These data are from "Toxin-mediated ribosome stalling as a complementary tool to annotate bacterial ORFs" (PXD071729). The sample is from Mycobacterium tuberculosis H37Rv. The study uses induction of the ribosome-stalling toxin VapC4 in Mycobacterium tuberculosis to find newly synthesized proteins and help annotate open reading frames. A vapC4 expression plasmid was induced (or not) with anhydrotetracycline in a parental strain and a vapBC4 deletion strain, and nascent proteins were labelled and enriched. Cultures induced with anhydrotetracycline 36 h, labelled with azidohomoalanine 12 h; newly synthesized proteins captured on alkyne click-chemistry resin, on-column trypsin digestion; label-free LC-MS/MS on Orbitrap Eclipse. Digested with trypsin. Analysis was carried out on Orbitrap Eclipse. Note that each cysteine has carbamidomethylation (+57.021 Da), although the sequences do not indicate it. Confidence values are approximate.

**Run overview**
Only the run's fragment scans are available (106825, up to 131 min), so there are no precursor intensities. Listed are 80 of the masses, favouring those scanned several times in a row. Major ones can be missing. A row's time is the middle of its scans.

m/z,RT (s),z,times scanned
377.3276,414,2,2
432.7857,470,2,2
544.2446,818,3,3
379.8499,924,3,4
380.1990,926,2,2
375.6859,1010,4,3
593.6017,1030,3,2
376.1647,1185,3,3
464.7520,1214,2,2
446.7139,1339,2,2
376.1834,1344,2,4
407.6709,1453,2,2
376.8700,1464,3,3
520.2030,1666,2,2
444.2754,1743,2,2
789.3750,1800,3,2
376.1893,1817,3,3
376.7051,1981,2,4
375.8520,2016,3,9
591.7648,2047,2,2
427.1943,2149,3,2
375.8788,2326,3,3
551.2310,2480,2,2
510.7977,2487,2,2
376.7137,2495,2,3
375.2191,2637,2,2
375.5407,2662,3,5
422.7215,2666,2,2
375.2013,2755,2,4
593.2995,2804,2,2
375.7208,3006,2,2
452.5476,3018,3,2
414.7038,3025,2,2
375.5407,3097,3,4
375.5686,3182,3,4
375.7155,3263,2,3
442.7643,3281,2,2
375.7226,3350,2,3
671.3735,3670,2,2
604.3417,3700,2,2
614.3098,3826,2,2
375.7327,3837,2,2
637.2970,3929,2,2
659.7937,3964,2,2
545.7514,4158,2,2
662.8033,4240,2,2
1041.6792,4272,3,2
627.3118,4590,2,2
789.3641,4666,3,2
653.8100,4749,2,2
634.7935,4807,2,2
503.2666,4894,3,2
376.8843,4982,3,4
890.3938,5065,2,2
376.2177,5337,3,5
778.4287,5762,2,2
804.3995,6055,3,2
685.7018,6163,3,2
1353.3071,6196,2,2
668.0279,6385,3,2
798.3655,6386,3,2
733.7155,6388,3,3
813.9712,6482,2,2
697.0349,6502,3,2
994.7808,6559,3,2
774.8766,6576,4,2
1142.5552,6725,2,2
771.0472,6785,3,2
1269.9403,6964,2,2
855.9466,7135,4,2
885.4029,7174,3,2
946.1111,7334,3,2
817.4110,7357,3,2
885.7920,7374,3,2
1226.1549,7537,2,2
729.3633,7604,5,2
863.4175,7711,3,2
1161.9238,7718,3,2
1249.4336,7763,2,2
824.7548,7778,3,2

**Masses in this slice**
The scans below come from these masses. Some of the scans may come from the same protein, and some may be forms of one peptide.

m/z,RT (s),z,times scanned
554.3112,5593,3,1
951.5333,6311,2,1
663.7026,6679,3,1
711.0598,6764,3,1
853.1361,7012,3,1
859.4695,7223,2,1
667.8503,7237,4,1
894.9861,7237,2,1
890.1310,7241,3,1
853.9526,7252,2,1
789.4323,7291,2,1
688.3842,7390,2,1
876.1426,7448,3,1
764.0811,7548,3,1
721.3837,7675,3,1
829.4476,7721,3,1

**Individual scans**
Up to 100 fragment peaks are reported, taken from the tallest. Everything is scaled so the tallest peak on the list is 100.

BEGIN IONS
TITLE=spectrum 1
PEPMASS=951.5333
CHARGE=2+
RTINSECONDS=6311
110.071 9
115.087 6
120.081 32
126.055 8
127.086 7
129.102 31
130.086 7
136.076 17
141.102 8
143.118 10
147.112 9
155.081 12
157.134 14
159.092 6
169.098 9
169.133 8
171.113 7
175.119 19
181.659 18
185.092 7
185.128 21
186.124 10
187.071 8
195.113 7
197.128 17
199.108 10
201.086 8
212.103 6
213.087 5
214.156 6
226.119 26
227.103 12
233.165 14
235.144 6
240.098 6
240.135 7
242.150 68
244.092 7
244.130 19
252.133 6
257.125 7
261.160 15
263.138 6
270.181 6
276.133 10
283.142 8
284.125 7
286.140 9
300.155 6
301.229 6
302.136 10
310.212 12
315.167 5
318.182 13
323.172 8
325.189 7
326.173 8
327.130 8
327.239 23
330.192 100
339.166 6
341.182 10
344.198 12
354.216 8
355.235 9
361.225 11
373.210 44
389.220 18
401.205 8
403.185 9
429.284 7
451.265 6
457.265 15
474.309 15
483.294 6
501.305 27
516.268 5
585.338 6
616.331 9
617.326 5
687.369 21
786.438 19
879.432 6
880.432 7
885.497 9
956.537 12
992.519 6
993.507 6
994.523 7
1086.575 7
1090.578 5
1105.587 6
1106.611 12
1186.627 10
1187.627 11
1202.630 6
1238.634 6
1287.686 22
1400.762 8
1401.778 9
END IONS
Potential peptides: {"IAGLFLTTEAVVADKPEK": "secure, 99%"}
From: Chaperonin GroEL 2 (groEL2, P9WPE7)
Marked peaks:
147.112	y1
373.210	y3
501.305	y4
616.331	y5
687.369	y6
786.438	y7
885.497	y8
956.537	y9
1186.627	y11
1287.686	y12
1400.762	y13
185.128	b2
242.150	b3
355.235	b4
1401.778	b14
129.102	y1-H2O
130.086	y1-NH3
483.294	y4-H2O
157.134	a2
214.156	a3
327.239	a4
270.181	int(AVV)
284.125	int(TEA-H2O)
286.140	int(VAD)
300.155	int(EAV)
302.136	int(TEA)
315.167	int(ADK)
318.182	int(GLF)
341.182	int(DKP)
389.220	int(AGLF)
401.205	int(TEAV)
403.185	int(TTEA)
120.081	imm(F)
1187.627	y11 13C

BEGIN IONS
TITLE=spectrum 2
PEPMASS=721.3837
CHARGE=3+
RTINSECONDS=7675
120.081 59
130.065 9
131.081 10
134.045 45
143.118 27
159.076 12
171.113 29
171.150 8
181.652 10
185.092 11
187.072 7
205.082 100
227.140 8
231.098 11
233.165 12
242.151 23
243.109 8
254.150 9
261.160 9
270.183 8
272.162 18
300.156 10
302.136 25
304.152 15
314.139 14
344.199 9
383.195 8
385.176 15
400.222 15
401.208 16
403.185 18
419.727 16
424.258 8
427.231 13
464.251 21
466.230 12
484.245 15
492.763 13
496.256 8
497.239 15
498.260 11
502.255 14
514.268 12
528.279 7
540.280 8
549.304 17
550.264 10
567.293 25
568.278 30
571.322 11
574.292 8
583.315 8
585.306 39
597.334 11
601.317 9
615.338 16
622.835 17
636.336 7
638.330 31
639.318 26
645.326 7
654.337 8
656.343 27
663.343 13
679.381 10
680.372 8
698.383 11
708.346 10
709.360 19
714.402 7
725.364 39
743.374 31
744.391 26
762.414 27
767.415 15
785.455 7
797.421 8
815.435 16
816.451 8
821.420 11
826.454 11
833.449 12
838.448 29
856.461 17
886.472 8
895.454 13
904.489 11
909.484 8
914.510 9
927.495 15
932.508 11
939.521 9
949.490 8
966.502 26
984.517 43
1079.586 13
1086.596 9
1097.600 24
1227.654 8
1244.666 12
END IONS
Potential peptides: {"SALQNAASIAGLFLTTEAVVAD": "secure, 99%"}
From: Chaperonin GroEL 2 (groEL2, P9WPE7)
Marked peaks:
134.045	y1
205.082	y2
304.152	y3
159.076	b2
272.162	b3
400.222	b4
514.268	b5
585.306	b6
656.343	b7
743.374	b8
856.461	b9
927.495	b10
984.517	b11
1097.600	b12
1244.666	b13
187.072	y2-H2O
254.150	b3-H2O
383.195	b4-NH3
496.256	b5-H2O
497.239	b5-NH3
567.293	b6-H2O
568.278	b6-NH3
638.330	b7-H2O
639.318	b7-NH3
725.364	b8-H2O
838.448	b9-H2O
909.484	b10-H2O
966.502	b11-H2O
1079.586	b12-H2O
1227.654	b13-NH3
131.081	a2
143.118	int(GL-CO)
171.113	int(GL)
231.098	int(TE)
233.165	int(LF-CO)
242.151	int(LQ)
243.109	int(QN)
261.160	int(LF)
270.183	int(AVV)
300.156	int(EAV)
302.136	int(TEA)
401.208	int(TEAV)
403.185	int(TTEA)
427.231	int(ALQN)
120.081	imm(F)

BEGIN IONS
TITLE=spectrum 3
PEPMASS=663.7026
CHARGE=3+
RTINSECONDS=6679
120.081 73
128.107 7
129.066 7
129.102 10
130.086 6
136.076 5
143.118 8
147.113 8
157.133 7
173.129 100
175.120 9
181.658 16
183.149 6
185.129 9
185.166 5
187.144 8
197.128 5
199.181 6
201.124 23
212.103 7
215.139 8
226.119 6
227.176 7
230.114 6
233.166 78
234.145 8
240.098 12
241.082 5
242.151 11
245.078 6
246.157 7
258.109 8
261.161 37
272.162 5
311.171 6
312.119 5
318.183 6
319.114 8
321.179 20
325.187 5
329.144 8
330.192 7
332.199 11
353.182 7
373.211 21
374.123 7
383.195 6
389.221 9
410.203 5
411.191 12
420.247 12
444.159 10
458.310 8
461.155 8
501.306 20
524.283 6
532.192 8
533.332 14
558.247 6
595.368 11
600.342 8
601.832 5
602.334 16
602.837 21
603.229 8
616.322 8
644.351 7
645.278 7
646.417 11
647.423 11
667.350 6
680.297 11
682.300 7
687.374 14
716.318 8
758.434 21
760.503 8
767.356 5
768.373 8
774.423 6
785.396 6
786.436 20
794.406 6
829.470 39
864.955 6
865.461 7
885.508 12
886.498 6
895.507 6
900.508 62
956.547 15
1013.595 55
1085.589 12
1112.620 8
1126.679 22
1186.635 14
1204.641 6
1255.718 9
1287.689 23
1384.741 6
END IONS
Compared with scan 1, the neutral mass is about 87.03 Da heavier. Recurring here: scan 1's y3, y4, y6, y7, y8, y9, y11 and y12. Moved by the same mass: that scan's b2 to 272.162 (b3 here).
Potential peptides: {"SIAGLFLTTEAVVADKPEK": "secure, 99%"}
From: Chaperonin GroEL 2 (groEL2, P9WPE7)
Marked peaks:
147.113	y1
373.211	y3
501.306	y4
687.374	y6
786.436	y7
885.508	y8
956.547	y9
1085.589	y10
1186.635	y11
1287.689	y12
644.351	y12++
774.423	y14++
201.124	b2
272.162	b3
129.102	y1-H2O
130.086	y1-NH3
242.151	y4-H2O++
311.171	b4-H2O
886.498	b9-H2O
173.129	a2
318.183	int(GLF)
389.221	int(AGLF)
120.081	imm(F)

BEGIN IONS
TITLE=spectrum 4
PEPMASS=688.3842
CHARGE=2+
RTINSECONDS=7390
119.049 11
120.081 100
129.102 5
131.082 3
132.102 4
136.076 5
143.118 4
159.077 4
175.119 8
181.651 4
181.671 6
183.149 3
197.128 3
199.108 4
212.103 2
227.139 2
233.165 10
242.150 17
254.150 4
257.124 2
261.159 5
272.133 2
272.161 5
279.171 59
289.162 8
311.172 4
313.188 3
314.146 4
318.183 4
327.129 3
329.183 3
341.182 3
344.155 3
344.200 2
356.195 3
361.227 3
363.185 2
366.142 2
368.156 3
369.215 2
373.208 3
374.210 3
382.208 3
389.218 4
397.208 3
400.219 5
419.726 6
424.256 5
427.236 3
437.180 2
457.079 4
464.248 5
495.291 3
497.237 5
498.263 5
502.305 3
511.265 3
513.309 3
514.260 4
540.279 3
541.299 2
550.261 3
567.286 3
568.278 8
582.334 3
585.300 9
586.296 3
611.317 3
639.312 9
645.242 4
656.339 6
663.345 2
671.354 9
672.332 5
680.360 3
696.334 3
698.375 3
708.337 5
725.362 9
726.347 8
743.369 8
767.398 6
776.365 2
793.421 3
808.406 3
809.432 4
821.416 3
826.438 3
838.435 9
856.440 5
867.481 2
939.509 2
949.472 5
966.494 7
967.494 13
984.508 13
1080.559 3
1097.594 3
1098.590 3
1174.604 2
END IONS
Against scan 2, this peptide measures about 786.38 Da lighter. Shared peaks include that scan's b3, b4, b5, b6, b7, b8, b11 and b12.
Potential peptides: {"SALQNAASIAGLFL": "secure, 99%"}
From: Chaperonin GroEL 2 (groEL2, P9WPE7)
Marked peaks:
132.102	y1
279.171	y2
159.077	b2
272.161	b3
400.219	b4
514.260	b5
585.300	b6
656.339	b7
743.369	b8
984.508	b11
1097.594	b12
261.159	y2-H2O
254.150	b3-H2O
382.208	b4-H2O
497.237	b5-NH3
567.286	b6-H2O
568.278	b6-NH3
639.312	b7-NH3
725.362	b8-H2O
726.347	b8-NH3
838.435	b9-H2O
966.494	b11-H2O
967.494	b11-NH3
1080.559	b12-NH3
131.082	a2
242.150	int(LQ)
257.124	int(NAA)
313.188	int(ALQ)
314.146	int(QNA)
318.183	int(GLF)
329.183	int(SIAG)
344.155	int(NAAS)
356.195	int(LQN)
389.218	int(AGLF)
120.081	imm(F)
1098.590	b12 13C

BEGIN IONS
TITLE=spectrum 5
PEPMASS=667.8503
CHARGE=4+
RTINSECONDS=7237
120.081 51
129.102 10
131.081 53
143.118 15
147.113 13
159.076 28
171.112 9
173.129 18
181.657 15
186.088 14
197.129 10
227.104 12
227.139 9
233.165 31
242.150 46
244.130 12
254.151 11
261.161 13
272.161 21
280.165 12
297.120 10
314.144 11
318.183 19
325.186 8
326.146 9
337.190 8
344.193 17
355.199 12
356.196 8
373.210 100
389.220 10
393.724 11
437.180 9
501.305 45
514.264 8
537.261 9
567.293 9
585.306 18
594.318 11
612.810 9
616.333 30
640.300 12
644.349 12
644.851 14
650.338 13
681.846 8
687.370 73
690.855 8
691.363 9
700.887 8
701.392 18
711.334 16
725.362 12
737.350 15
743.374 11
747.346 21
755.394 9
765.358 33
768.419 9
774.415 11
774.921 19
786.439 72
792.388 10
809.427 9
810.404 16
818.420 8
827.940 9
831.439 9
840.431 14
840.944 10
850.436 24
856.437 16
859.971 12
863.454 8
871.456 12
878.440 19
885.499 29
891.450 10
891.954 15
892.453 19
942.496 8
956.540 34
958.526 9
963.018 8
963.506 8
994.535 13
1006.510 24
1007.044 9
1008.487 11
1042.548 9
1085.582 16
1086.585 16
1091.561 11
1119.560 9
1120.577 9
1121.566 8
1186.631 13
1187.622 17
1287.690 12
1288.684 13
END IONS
Potential peptides: no peptide assigned

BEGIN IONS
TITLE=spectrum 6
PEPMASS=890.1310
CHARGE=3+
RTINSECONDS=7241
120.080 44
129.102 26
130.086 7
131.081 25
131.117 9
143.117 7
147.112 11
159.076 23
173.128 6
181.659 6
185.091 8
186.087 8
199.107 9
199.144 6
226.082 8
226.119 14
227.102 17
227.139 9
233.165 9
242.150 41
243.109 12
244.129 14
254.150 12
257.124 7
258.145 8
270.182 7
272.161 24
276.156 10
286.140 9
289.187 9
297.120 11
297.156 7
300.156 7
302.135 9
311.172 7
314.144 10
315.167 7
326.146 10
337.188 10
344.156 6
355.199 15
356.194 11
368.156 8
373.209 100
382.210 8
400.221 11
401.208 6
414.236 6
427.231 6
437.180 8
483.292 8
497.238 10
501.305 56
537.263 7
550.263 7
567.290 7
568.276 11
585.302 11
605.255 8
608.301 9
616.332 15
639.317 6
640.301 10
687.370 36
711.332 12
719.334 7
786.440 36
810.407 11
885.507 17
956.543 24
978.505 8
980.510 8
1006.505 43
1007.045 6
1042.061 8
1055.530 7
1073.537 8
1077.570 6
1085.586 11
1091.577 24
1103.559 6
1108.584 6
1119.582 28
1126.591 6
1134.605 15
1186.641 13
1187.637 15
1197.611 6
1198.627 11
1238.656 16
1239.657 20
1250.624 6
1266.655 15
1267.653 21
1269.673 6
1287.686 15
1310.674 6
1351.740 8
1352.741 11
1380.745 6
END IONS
Potential peptides: no reliable match

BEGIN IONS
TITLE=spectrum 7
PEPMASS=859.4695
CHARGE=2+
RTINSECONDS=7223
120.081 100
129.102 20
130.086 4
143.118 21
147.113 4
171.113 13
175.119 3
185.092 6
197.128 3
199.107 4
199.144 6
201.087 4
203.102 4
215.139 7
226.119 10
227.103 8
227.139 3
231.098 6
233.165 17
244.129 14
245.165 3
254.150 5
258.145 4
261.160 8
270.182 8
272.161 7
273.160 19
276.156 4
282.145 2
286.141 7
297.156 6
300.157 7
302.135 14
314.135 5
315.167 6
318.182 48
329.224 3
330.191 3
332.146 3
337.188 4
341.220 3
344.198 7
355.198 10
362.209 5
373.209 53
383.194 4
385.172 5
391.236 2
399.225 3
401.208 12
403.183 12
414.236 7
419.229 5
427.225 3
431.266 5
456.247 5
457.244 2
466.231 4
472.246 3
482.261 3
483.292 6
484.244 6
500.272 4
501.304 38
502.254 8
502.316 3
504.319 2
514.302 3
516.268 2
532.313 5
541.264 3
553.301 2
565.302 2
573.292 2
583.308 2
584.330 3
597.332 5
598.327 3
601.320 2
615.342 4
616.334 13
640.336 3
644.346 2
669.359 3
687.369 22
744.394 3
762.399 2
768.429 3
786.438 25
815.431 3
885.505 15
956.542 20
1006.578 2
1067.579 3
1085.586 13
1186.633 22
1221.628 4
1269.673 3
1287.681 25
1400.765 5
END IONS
Relative to scan 1, the neutral mass is about 184.13 Da lighter. Shared peaks include that scan's y5, y6, y7, y8, y9, y11, y12 and y13. Moved by the same mass: scan 1's b4 to 171.113 (b2 here).
Potential peptides: {"GLFLTTEAVVADKPEK": "secure, 99%"}
From: Chaperonin GroEL 2 (groEL2, P9WPE7)
Marked peaks:
147.113	y1
276.156	y2
373.209	y3
501.304	y4
616.334	y5
687.369	y6
786.438	y7
885.505	y8
956.542	y9
1085.586	y10
1186.633	y11
1287.681	y12
644.346	y12++
1400.765	y13
171.113	b2
318.182	b3
431.266	b4
532.313	b5
762.399	b7
129.102	y1-H2O
130.086	y1-NH3
258.145	y2-H2O
355.198	y3-H2O
483.292	y4-H2O
669.359	y6-H2O
768.429	y7-H2O
1067.579	y10-H2O
1269.673	y12-H2O
514.302	b5-H2O
744.394	b7-H2O
815.431	b8-H2O
143.118	a2
504.319	a5
185.092	int(TT-H2O)
197.128	int(LT-H2O)
199.107	int(PE-CO)
199.144	int(VV)
201.087	int(EA)
203.102	int(TT)
215.139	int(LT)
227.103	int(PE)
231.098	int(TE)
233.165	int(LF-CO)
244.129	int(DK)
261.160	int(LF)
270.182	int(AVV)
282.145	int(EAV-H2O)
286.141	int(VAD)
300.157	int(EAV)
302.135	int(TEA)
314.135	int(TTE-H2O)
315.167	int(ADK)
332.146	int(TTE)
341.220	int(AVVA)
344.198	int(FLT-H2O)
362.209	int(FLT)
399.225	int(EAVV)
403.183	int(TTEA)
414.236	int(VADK)
120.081	imm(F)

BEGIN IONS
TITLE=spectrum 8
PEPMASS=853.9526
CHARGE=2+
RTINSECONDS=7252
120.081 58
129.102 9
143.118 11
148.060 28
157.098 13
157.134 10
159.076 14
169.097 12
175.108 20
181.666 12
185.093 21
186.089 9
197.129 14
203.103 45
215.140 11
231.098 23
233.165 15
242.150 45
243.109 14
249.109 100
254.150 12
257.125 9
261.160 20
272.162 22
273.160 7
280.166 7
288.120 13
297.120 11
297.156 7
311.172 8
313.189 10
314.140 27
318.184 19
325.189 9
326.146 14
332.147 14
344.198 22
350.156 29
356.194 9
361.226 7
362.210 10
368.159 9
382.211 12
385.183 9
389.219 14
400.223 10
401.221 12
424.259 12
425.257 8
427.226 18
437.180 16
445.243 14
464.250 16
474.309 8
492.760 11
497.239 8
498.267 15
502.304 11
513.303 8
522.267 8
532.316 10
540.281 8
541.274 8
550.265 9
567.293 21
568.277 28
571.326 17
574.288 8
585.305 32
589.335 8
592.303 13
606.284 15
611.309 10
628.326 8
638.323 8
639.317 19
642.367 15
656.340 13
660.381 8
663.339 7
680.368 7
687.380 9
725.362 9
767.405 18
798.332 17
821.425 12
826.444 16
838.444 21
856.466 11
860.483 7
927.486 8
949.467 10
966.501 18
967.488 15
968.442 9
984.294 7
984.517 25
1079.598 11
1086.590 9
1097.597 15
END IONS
Compared with scan 4, this peptide measures about 331.14 Da heavier. Shared peaks include scan 4's b2, b3, b4, b6, b7, b11 and b12.
Potential peptides: {"SALQNAASIAGLFLTTE": "secure, 99%"}
From: Chaperonin GroEL 2 (groEL2, P9WPE7)
Marked peaks:
148.060	y1
249.109	y2
350.156	y3
159.076	b2
272.162	b3
400.223	b4
585.305	b6
656.340	b7
856.466	b9
927.486	b10
984.517	b11
1097.597	b12
231.098	y2-H2O
332.147	y3-H2O
592.303	y5-H2O
254.150	b3-H2O
382.211	b4-H2O
497.239	b5-NH3
567.293	b6-H2O
568.277	b6-NH3
638.323	b7-H2O
639.317	b7-NH3
725.362	b8-H2O
838.444	b9-H2O
966.501	b11-H2O
967.488	b11-NH3
1079.598	b12-H2O
242.150	int(IAG)
257.125	int(NAA)
313.189	int(ALQ)
318.184	int(GLF)
344.198	int(FLT-H2O)
356.194	int(LQN)
362.210	int(FLT)
385.183	int(QNAA)
389.219	int(AGLF)
120.081	imm(F)

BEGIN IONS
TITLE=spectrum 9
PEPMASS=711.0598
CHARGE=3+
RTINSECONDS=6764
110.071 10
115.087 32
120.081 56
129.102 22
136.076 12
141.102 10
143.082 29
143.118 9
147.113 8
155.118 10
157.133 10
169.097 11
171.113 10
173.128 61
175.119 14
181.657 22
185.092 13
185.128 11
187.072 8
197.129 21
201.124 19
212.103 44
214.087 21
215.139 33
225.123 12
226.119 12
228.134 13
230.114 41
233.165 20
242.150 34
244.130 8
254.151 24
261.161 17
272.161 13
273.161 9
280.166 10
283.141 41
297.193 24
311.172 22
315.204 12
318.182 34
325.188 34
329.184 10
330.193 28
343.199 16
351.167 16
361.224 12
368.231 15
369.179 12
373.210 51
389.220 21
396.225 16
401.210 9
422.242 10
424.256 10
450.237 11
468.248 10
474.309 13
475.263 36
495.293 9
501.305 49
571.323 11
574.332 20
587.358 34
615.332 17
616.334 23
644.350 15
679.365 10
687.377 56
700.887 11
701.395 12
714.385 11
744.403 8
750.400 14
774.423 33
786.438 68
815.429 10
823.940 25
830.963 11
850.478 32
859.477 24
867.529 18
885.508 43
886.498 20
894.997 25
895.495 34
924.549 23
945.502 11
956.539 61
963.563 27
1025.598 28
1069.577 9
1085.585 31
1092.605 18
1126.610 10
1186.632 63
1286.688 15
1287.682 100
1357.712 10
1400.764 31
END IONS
Relative to scan 3, this peptide measures about 142.07 Da heavier. Shared peaks include that scan's y7, y8, y9, y10, y11, y12, y12++ and y14++. Moved by the same mass: scan 3's b2 to 343.199 (b4 here).
Potential peptides: {"AASIAGLFLTTEAVVADKPEK": "secure, 99%"}
From: Chaperonin GroEL 2 (groEL2, P9WPE7)
Marked peaks:
147.113	y1
373.210	y3
501.305	y4
616.334	y5
786.438	y7
885.508	y8
956.539	y9
1085.585	y10
1186.632	y11
1287.682	y12
644.350	y12++
1400.764	y13
700.887	y13++
774.423	y14++
830.963	y15++
859.477	y16++
894.997	y17++
143.082	b2
230.114	b3
343.199	b4
129.102	y1-H2O
242.150	y4-H2O++
850.478	y16-H2O++
212.103	b3-H2O
325.188	b4-H2O
396.225	b5-H2O
115.087	a2
315.204	a4
143.118	int(GL-CO)
157.133	int(IA-CO)
171.113	int(GL)
173.128	int(SI-CO)
185.128	int(IA)
187.072	int(AD)
197.129	int(LT-H2O)
201.124	int(SI)
215.139	int(LT)
233.165	int(LF-CO)
244.130	int(DK)
254.151	int(ASI-H2O)
261.161	int(LF)
272.161	int(ASI)
318.182	int(GLF)
329.184	int(SIAG)
389.220	int(AGLF)
120.081	imm(F)
701.395	y13++ 13C
895.495	y17++ 13C

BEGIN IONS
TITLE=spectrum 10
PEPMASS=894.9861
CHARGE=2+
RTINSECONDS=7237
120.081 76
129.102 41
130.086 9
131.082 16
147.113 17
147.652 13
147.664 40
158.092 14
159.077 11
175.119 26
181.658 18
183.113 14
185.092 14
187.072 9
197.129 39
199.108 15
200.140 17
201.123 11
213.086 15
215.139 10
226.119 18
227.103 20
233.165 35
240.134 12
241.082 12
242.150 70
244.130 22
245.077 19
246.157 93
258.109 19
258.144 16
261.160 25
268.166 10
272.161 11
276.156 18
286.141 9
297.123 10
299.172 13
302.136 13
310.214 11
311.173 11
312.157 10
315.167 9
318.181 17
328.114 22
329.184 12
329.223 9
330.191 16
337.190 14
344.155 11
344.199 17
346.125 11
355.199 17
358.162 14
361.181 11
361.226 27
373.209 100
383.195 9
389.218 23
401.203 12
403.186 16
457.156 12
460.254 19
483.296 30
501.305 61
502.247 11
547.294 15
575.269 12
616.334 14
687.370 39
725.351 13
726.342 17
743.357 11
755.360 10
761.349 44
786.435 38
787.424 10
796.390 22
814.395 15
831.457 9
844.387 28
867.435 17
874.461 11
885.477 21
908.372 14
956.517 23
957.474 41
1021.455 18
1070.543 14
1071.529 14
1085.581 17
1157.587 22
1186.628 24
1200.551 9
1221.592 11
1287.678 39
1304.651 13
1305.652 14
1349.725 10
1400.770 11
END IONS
Compared with scan 7, the neutral mass is about 71.03 Da heavier. Recurring here: that scan's y4, y5, y6, y7, y10, y11, y12 and y13. Shifted by that mass: scan 7's b2 to 242.150 (b3 here), b3 to 389.218 (b4 here).
Potential peptides: {"AGLFLTTEAVVADKPEK": "probable, 90%"}
From: Chaperonin GroEL 2 (groEL2, P9WPE7)
Marked peaks:
147.113	y1
276.156	y2
373.209	y3
501.305	y4
616.334	y5
687.370	y6
786.435	y7
1085.581	y10
1186.628	y11
1287.678	y12
1400.770	y13
242.150	b3
389.218	b4
129.102	y1-H2O
130.086	y1-NH3
258.144	y2-H2O
355.199	y3-H2O
483.296	y4-H2O
361.226	a4
286.141	int(VAD)
302.136	int(TEA)
315.167	int(ADK)
318.181	int(GLF)
401.203	int(TEAV)
120.081	imm(F)

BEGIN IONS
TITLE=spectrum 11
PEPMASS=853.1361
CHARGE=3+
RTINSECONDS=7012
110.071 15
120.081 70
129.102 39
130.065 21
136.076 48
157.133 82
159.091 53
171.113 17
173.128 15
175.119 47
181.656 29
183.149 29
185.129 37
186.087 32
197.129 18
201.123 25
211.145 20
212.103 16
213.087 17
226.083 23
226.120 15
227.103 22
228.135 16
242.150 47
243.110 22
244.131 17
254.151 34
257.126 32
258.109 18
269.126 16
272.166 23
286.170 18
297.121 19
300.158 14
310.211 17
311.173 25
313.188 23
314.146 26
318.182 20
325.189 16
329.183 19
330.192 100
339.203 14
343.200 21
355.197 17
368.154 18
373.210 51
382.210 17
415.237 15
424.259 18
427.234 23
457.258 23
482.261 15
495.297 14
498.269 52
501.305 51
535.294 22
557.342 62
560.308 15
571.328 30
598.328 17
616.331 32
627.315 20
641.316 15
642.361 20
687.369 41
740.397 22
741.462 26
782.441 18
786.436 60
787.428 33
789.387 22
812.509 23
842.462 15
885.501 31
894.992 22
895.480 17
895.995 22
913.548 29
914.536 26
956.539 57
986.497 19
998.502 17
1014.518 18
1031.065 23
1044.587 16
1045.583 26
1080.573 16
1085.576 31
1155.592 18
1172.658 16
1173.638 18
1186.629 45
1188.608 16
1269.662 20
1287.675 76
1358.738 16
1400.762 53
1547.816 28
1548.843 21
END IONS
Against scan 9, the neutral mass is about 426.23 Da heavier. The peaks in common include that scan's y7, y8, y9, y10, y11, y12, y13 and y17++.
Potential peptides: {"ALQNAASIAGLFLTTEAVVADKPEK": "secure, 99%"}
From: Chaperonin GroEL 2 (groEL2, P9WPE7)
Marked peaks:
373.210	y3
501.305	y4
616.331	y5
687.369	y6
786.436	y7
885.501	y8
956.539	y9
1085.576	y10
1186.629	y11
1287.675	y12
1400.762	y13
1547.816	y14
894.992	y17++
185.129	b2
313.188	b3
427.234	b4
498.269	b5
129.102	y1-H2O
355.197	y3-H2O
242.150	y4-H2O++
598.328	y5-H2O
300.158	y5-NH3++
1269.662	y12-H2O
157.133	a2
257.126	int(NAA)
314.146	int(QNA)
318.182	int(GLF)
329.183	int(SIAG)
343.200	int(AASI)
120.081	imm(F)

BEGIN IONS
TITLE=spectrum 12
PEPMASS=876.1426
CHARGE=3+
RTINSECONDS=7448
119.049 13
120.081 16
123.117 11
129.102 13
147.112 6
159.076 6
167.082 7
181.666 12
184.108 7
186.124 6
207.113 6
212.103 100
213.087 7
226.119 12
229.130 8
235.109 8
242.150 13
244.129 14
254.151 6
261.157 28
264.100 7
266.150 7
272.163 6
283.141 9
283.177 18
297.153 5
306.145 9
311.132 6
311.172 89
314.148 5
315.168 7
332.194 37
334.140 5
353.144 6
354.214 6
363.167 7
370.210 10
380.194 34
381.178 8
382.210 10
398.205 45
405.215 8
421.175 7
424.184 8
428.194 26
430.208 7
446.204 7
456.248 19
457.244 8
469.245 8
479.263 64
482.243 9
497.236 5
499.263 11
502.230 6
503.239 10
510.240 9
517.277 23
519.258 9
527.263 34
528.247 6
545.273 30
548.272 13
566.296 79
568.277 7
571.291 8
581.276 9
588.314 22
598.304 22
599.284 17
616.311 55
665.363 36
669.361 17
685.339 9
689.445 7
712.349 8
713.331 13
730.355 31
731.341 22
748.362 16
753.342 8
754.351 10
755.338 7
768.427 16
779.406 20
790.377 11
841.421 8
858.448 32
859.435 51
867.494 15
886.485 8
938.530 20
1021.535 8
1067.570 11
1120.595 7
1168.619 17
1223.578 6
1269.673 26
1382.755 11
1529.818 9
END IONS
Potential peptides: {"SALQNAASIAGLFLTTEAVVADKPE(-h2o)K": "outside chance, 30%", "SALQNAASIAGLFLTTEAVVAD(-h2o)KPEK": "outside chance, 5%"}
Same sequence; the site is what is uncertain.
From: Chaperonin GroEL 2 (groEL2, P9WPE7), if the peptide is right
Marked peaks (top candidate):
147.112	y1
242.150	y4++
669.361	y6
768.427	y7
867.494	y8
938.530	y9
1067.570	y10
1168.619	y11
1269.673	y12
1382.755	y13
1529.818	y14
159.076	b2
272.163	b3
129.102	y1-H2O
254.151	b3-H2O
382.210	b4-H2O
497.236	b5-NH3
568.277	b6-NH3
120.081	imm(F)

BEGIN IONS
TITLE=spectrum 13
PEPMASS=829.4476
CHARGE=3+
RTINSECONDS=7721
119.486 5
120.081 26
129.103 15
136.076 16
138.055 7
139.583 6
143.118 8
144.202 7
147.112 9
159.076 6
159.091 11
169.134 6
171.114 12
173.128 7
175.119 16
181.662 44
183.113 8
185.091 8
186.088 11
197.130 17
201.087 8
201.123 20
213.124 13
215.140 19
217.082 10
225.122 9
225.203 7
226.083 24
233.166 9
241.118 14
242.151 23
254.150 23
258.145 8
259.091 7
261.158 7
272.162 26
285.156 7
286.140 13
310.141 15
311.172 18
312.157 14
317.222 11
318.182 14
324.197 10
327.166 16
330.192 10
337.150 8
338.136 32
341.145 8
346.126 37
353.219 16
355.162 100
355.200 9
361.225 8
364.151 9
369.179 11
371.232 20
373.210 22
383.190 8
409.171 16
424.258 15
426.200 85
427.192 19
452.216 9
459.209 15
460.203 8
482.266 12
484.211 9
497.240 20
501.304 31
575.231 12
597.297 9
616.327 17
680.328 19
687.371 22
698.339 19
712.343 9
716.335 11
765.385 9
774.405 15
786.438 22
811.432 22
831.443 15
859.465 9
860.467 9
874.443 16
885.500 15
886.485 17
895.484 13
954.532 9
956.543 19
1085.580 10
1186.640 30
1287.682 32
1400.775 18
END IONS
Relative to scan 11, this peptide measures about 71.07 Da lighter. Shared peaks include scan 11's y6, y7, y8, y9, y10, y11, y12 and y13. Moved by the same mass, divided by the ion's charge: scan 11's y17++ to 859.465 (y16++ here).
Potential peptides: {"LQNAASIAGLFLTTEAVVADKPEK": "probable, 90%"}
From: Chaperonin GroEL 2 (groEL2, P9WPE7)
Marked peaks:
147.112	y1
373.210	y3
501.304	y4
616.327	y5
687.371	y6
786.438	y7
885.500	y8
956.543	y9
1085.580	y10
1186.640	y11
1287.682	y12
1400.775	y13
774.405	y14++
859.465	y16++
242.151	b2
129.103	y1-H2O
258.145	y2-H2O
355.200	y3-H2O
886.485	y17-NH3++
225.122	b2-NH3
254.150	int(ASI-H2O)
272.162	int(ASI)
286.140	int(VAD)
318.182	int(GLF)
120.081	imm(F)

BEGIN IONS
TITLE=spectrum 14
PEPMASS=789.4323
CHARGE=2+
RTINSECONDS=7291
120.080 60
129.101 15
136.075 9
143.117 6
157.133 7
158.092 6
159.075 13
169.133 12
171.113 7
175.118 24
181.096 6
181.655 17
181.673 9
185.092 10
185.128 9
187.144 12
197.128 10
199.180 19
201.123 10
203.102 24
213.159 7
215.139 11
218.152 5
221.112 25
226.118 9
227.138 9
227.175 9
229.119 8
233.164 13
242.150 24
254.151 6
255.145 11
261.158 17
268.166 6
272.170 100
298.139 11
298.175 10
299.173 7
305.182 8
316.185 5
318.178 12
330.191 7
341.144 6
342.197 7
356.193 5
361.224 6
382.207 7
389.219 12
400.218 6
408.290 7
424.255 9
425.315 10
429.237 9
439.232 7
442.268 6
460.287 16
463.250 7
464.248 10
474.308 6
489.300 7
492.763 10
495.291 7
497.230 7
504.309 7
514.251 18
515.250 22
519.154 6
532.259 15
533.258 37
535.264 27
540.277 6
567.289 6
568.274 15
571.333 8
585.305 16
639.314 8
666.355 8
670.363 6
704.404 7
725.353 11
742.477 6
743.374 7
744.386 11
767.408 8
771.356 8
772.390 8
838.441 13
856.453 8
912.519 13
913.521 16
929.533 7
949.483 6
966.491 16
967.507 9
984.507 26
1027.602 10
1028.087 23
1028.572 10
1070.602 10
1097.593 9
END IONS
Against scan 8, the neutral mass is about 129.04 Da lighter. Recurring here: scan 8's b2, b4, b6, b9, b11 and b12. Shifted by that mass: scan 8's y3 to 221.112 (y2 here).
Potential peptides: {"SALQNAASIAGLFLTT": "secure, 99%"}
From: Chaperonin GroEL 2 (groEL2, P9WPE7)
Marked peaks:
221.112	y2
159.075	b2
400.218	b4
585.305	b6
743.374	b8
856.453	b9
984.507	b11
1097.593	b12
203.102	y2-H2O
316.185	y3-H2O
463.250	y4-H2O
704.404	y7-H2O
254.151	b3-H2O
382.207	b4-H2O
497.230	b5-NH3
567.289	b6-H2O
568.274	b6-NH3
639.314	b7-NH3
725.353	b8-H2O
838.441	b9-H2O
966.491	b11-H2O
242.150	int(IAG)
318.178	int(GLF)
356.193	int(LQN)
389.219	int(AGLF)
120.080	imm(F)

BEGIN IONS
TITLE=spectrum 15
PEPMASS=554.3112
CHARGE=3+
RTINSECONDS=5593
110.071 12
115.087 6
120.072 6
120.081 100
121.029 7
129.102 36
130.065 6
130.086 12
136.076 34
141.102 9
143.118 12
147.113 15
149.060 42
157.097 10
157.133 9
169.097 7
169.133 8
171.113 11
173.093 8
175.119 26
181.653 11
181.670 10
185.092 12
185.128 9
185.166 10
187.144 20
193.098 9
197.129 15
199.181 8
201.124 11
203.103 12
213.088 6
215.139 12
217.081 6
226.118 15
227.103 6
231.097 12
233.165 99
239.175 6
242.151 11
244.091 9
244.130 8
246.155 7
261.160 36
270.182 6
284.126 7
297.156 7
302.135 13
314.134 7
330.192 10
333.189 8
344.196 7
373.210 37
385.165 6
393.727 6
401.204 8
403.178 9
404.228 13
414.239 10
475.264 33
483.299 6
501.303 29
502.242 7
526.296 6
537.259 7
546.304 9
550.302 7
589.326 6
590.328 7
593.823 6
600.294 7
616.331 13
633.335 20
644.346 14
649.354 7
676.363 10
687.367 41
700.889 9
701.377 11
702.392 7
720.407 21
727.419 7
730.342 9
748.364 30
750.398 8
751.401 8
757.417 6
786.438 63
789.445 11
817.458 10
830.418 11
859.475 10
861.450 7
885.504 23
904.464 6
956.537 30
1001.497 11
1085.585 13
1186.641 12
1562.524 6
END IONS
Compared with scan 7, the neutral mass is about 57.01 Da lighter. The peaks in common include scan 7's y5, y6, y7, y8, y9, y10, y11 and y12++.
Potential peptides: {"LFLTTEAVVADKPEK": "secure, 99%"}
From: Chaperonin GroEL 2 (groEL2, P9WPE7)
Marked peaks:
147.113	y1
373.210	y3
501.303	y4
616.331	y5
687.367	y6
786.438	y7
393.727	y7++
885.504	y8
956.537	y9
1085.585	y10
1186.641	y11
593.823	y11++
644.346	y12++
700.889	y13++
261.160	b2
129.102	y1-H2O
130.086	y1-NH3
483.299	y4-H2O
242.151	y4-H2O++
233.165	a2
270.182	int(AVV)
284.126	int(TEA-H2O)
302.135	int(TEA)
401.204	int(TEAV)
414.239	int(VADK)
120.081	imm(F)

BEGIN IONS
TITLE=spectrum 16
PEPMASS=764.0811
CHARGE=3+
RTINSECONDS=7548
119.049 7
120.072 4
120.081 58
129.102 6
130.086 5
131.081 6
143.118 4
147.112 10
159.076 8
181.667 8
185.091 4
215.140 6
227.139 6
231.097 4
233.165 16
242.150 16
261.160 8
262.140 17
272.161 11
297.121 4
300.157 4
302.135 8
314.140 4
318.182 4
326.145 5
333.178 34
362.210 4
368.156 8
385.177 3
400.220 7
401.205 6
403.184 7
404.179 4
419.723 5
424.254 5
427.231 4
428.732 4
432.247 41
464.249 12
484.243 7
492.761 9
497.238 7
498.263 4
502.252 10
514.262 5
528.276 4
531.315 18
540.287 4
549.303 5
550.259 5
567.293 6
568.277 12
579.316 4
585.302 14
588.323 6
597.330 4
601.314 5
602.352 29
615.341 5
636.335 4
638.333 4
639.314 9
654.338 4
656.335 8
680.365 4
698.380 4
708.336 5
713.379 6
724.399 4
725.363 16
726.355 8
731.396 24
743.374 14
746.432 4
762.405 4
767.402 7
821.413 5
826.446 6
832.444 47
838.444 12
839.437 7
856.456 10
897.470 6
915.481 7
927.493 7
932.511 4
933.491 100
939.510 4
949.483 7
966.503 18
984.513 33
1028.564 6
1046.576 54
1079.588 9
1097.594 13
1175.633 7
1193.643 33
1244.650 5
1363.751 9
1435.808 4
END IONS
Against scan 2, the neutral mass is about 128.09 Da heavier. The peaks in common include scan 2's b5, b6, b7, b8, b9, b10, b11 and b12. Moved by the same mass: scan 2's y1 to 262.140 (y2 here), y2 to 333.178 (y3 here), y3 to 432.247 (y4 here).
Potential peptides: {"SALQNAASIAGLFLTTEAVVADK": "secure, 99%"}
From: Chaperonin GroEL 2 (groEL2, P9WPE7)
Marked peaks:
147.112	y1
262.140	y2
333.178	y3
432.247	y4
531.315	y5
602.352	y6
731.396	y7
832.444	y8
933.491	y9
1046.576	y10
1193.643	y11
597.330	y11++
1363.751	y13
159.076	b2
272.161	b3
400.220	b4
514.262	b5
585.302	b6
656.335	b7
743.374	b8
856.456	b9
927.493	b10
984.513	b11
1097.594	b12
129.102	y1-H2O
130.086	y1-NH3
713.379	y7-H2O
915.481	y9-H2O
1028.564	y10-H2O
1175.633	y11-H2O
588.323	y11-H2O++
497.238	b5-NH3
567.293	b6-H2O
568.277	b6-NH3
638.333	b7-H2O
639.314	b7-NH3
725.363	b8-H2O
838.444	b9-H2O
966.503	b11-H2O
1079.588	b12-H2O
131.081	a2
215.140	int(LT)
231.097	int(TE)
233.165	int(LF-CO)
242.150	int(LQ)
261.160	int(LF)
300.157	int(EAV)
302.135	int(TEA)
318.182	int(GLF)
362.210	int(FLT)
401.205	int(TEAV)
403.184	int(TTEA)
427.231	int(ALQN)
120.081	imm(F)

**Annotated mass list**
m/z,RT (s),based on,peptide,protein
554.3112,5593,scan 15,LFLTTEAVVADKPEK,groEL2
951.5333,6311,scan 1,IAGLFLTTEAVVADKPEK,groEL2
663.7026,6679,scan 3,SIAGLFLTTEAVVADKPEK,groEL2
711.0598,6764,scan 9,AASIAGLFLTTEAVVADKPEK,groEL2
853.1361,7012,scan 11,ALQNAASIAGLFLTTEAVVADKPEK,groEL2
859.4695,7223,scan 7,GLFLTTEAVVADKPEK,groEL2
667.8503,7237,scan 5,unknown,-
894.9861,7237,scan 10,AGLFLTTEAVVADKPEK,groEL2
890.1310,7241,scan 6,unknown,-
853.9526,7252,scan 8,SALQNAASIAGLFLTTE,groEL2
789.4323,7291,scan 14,SALQNAASIAGLFLTT,groEL2
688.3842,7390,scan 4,SALQNAASIAGLFL,groEL2
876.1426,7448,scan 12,SALQNAASIAGLFLTTEAVVADKPE(-h2o)K (only a guess),"groEL2, if the peptide is right"
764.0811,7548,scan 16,SALQNAASIAGLFLTTEAVVADK,groEL2
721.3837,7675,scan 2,SALQNAASIAGLFLTTEAVVAD,groEL2
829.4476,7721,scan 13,LQNAASIAGLFLTTEAVVADKPEK,groEL2

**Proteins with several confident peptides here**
- Scans 1, 2, 3, 4, 7, 8, 9, 10, 11, 13, 14, 15 and 16: 13 peptides of Chaperonin GroEL 2 (groEL2, P9WPE7). These scans cover residues 499-524 of its 540 residues. Scan 12 may belong here too.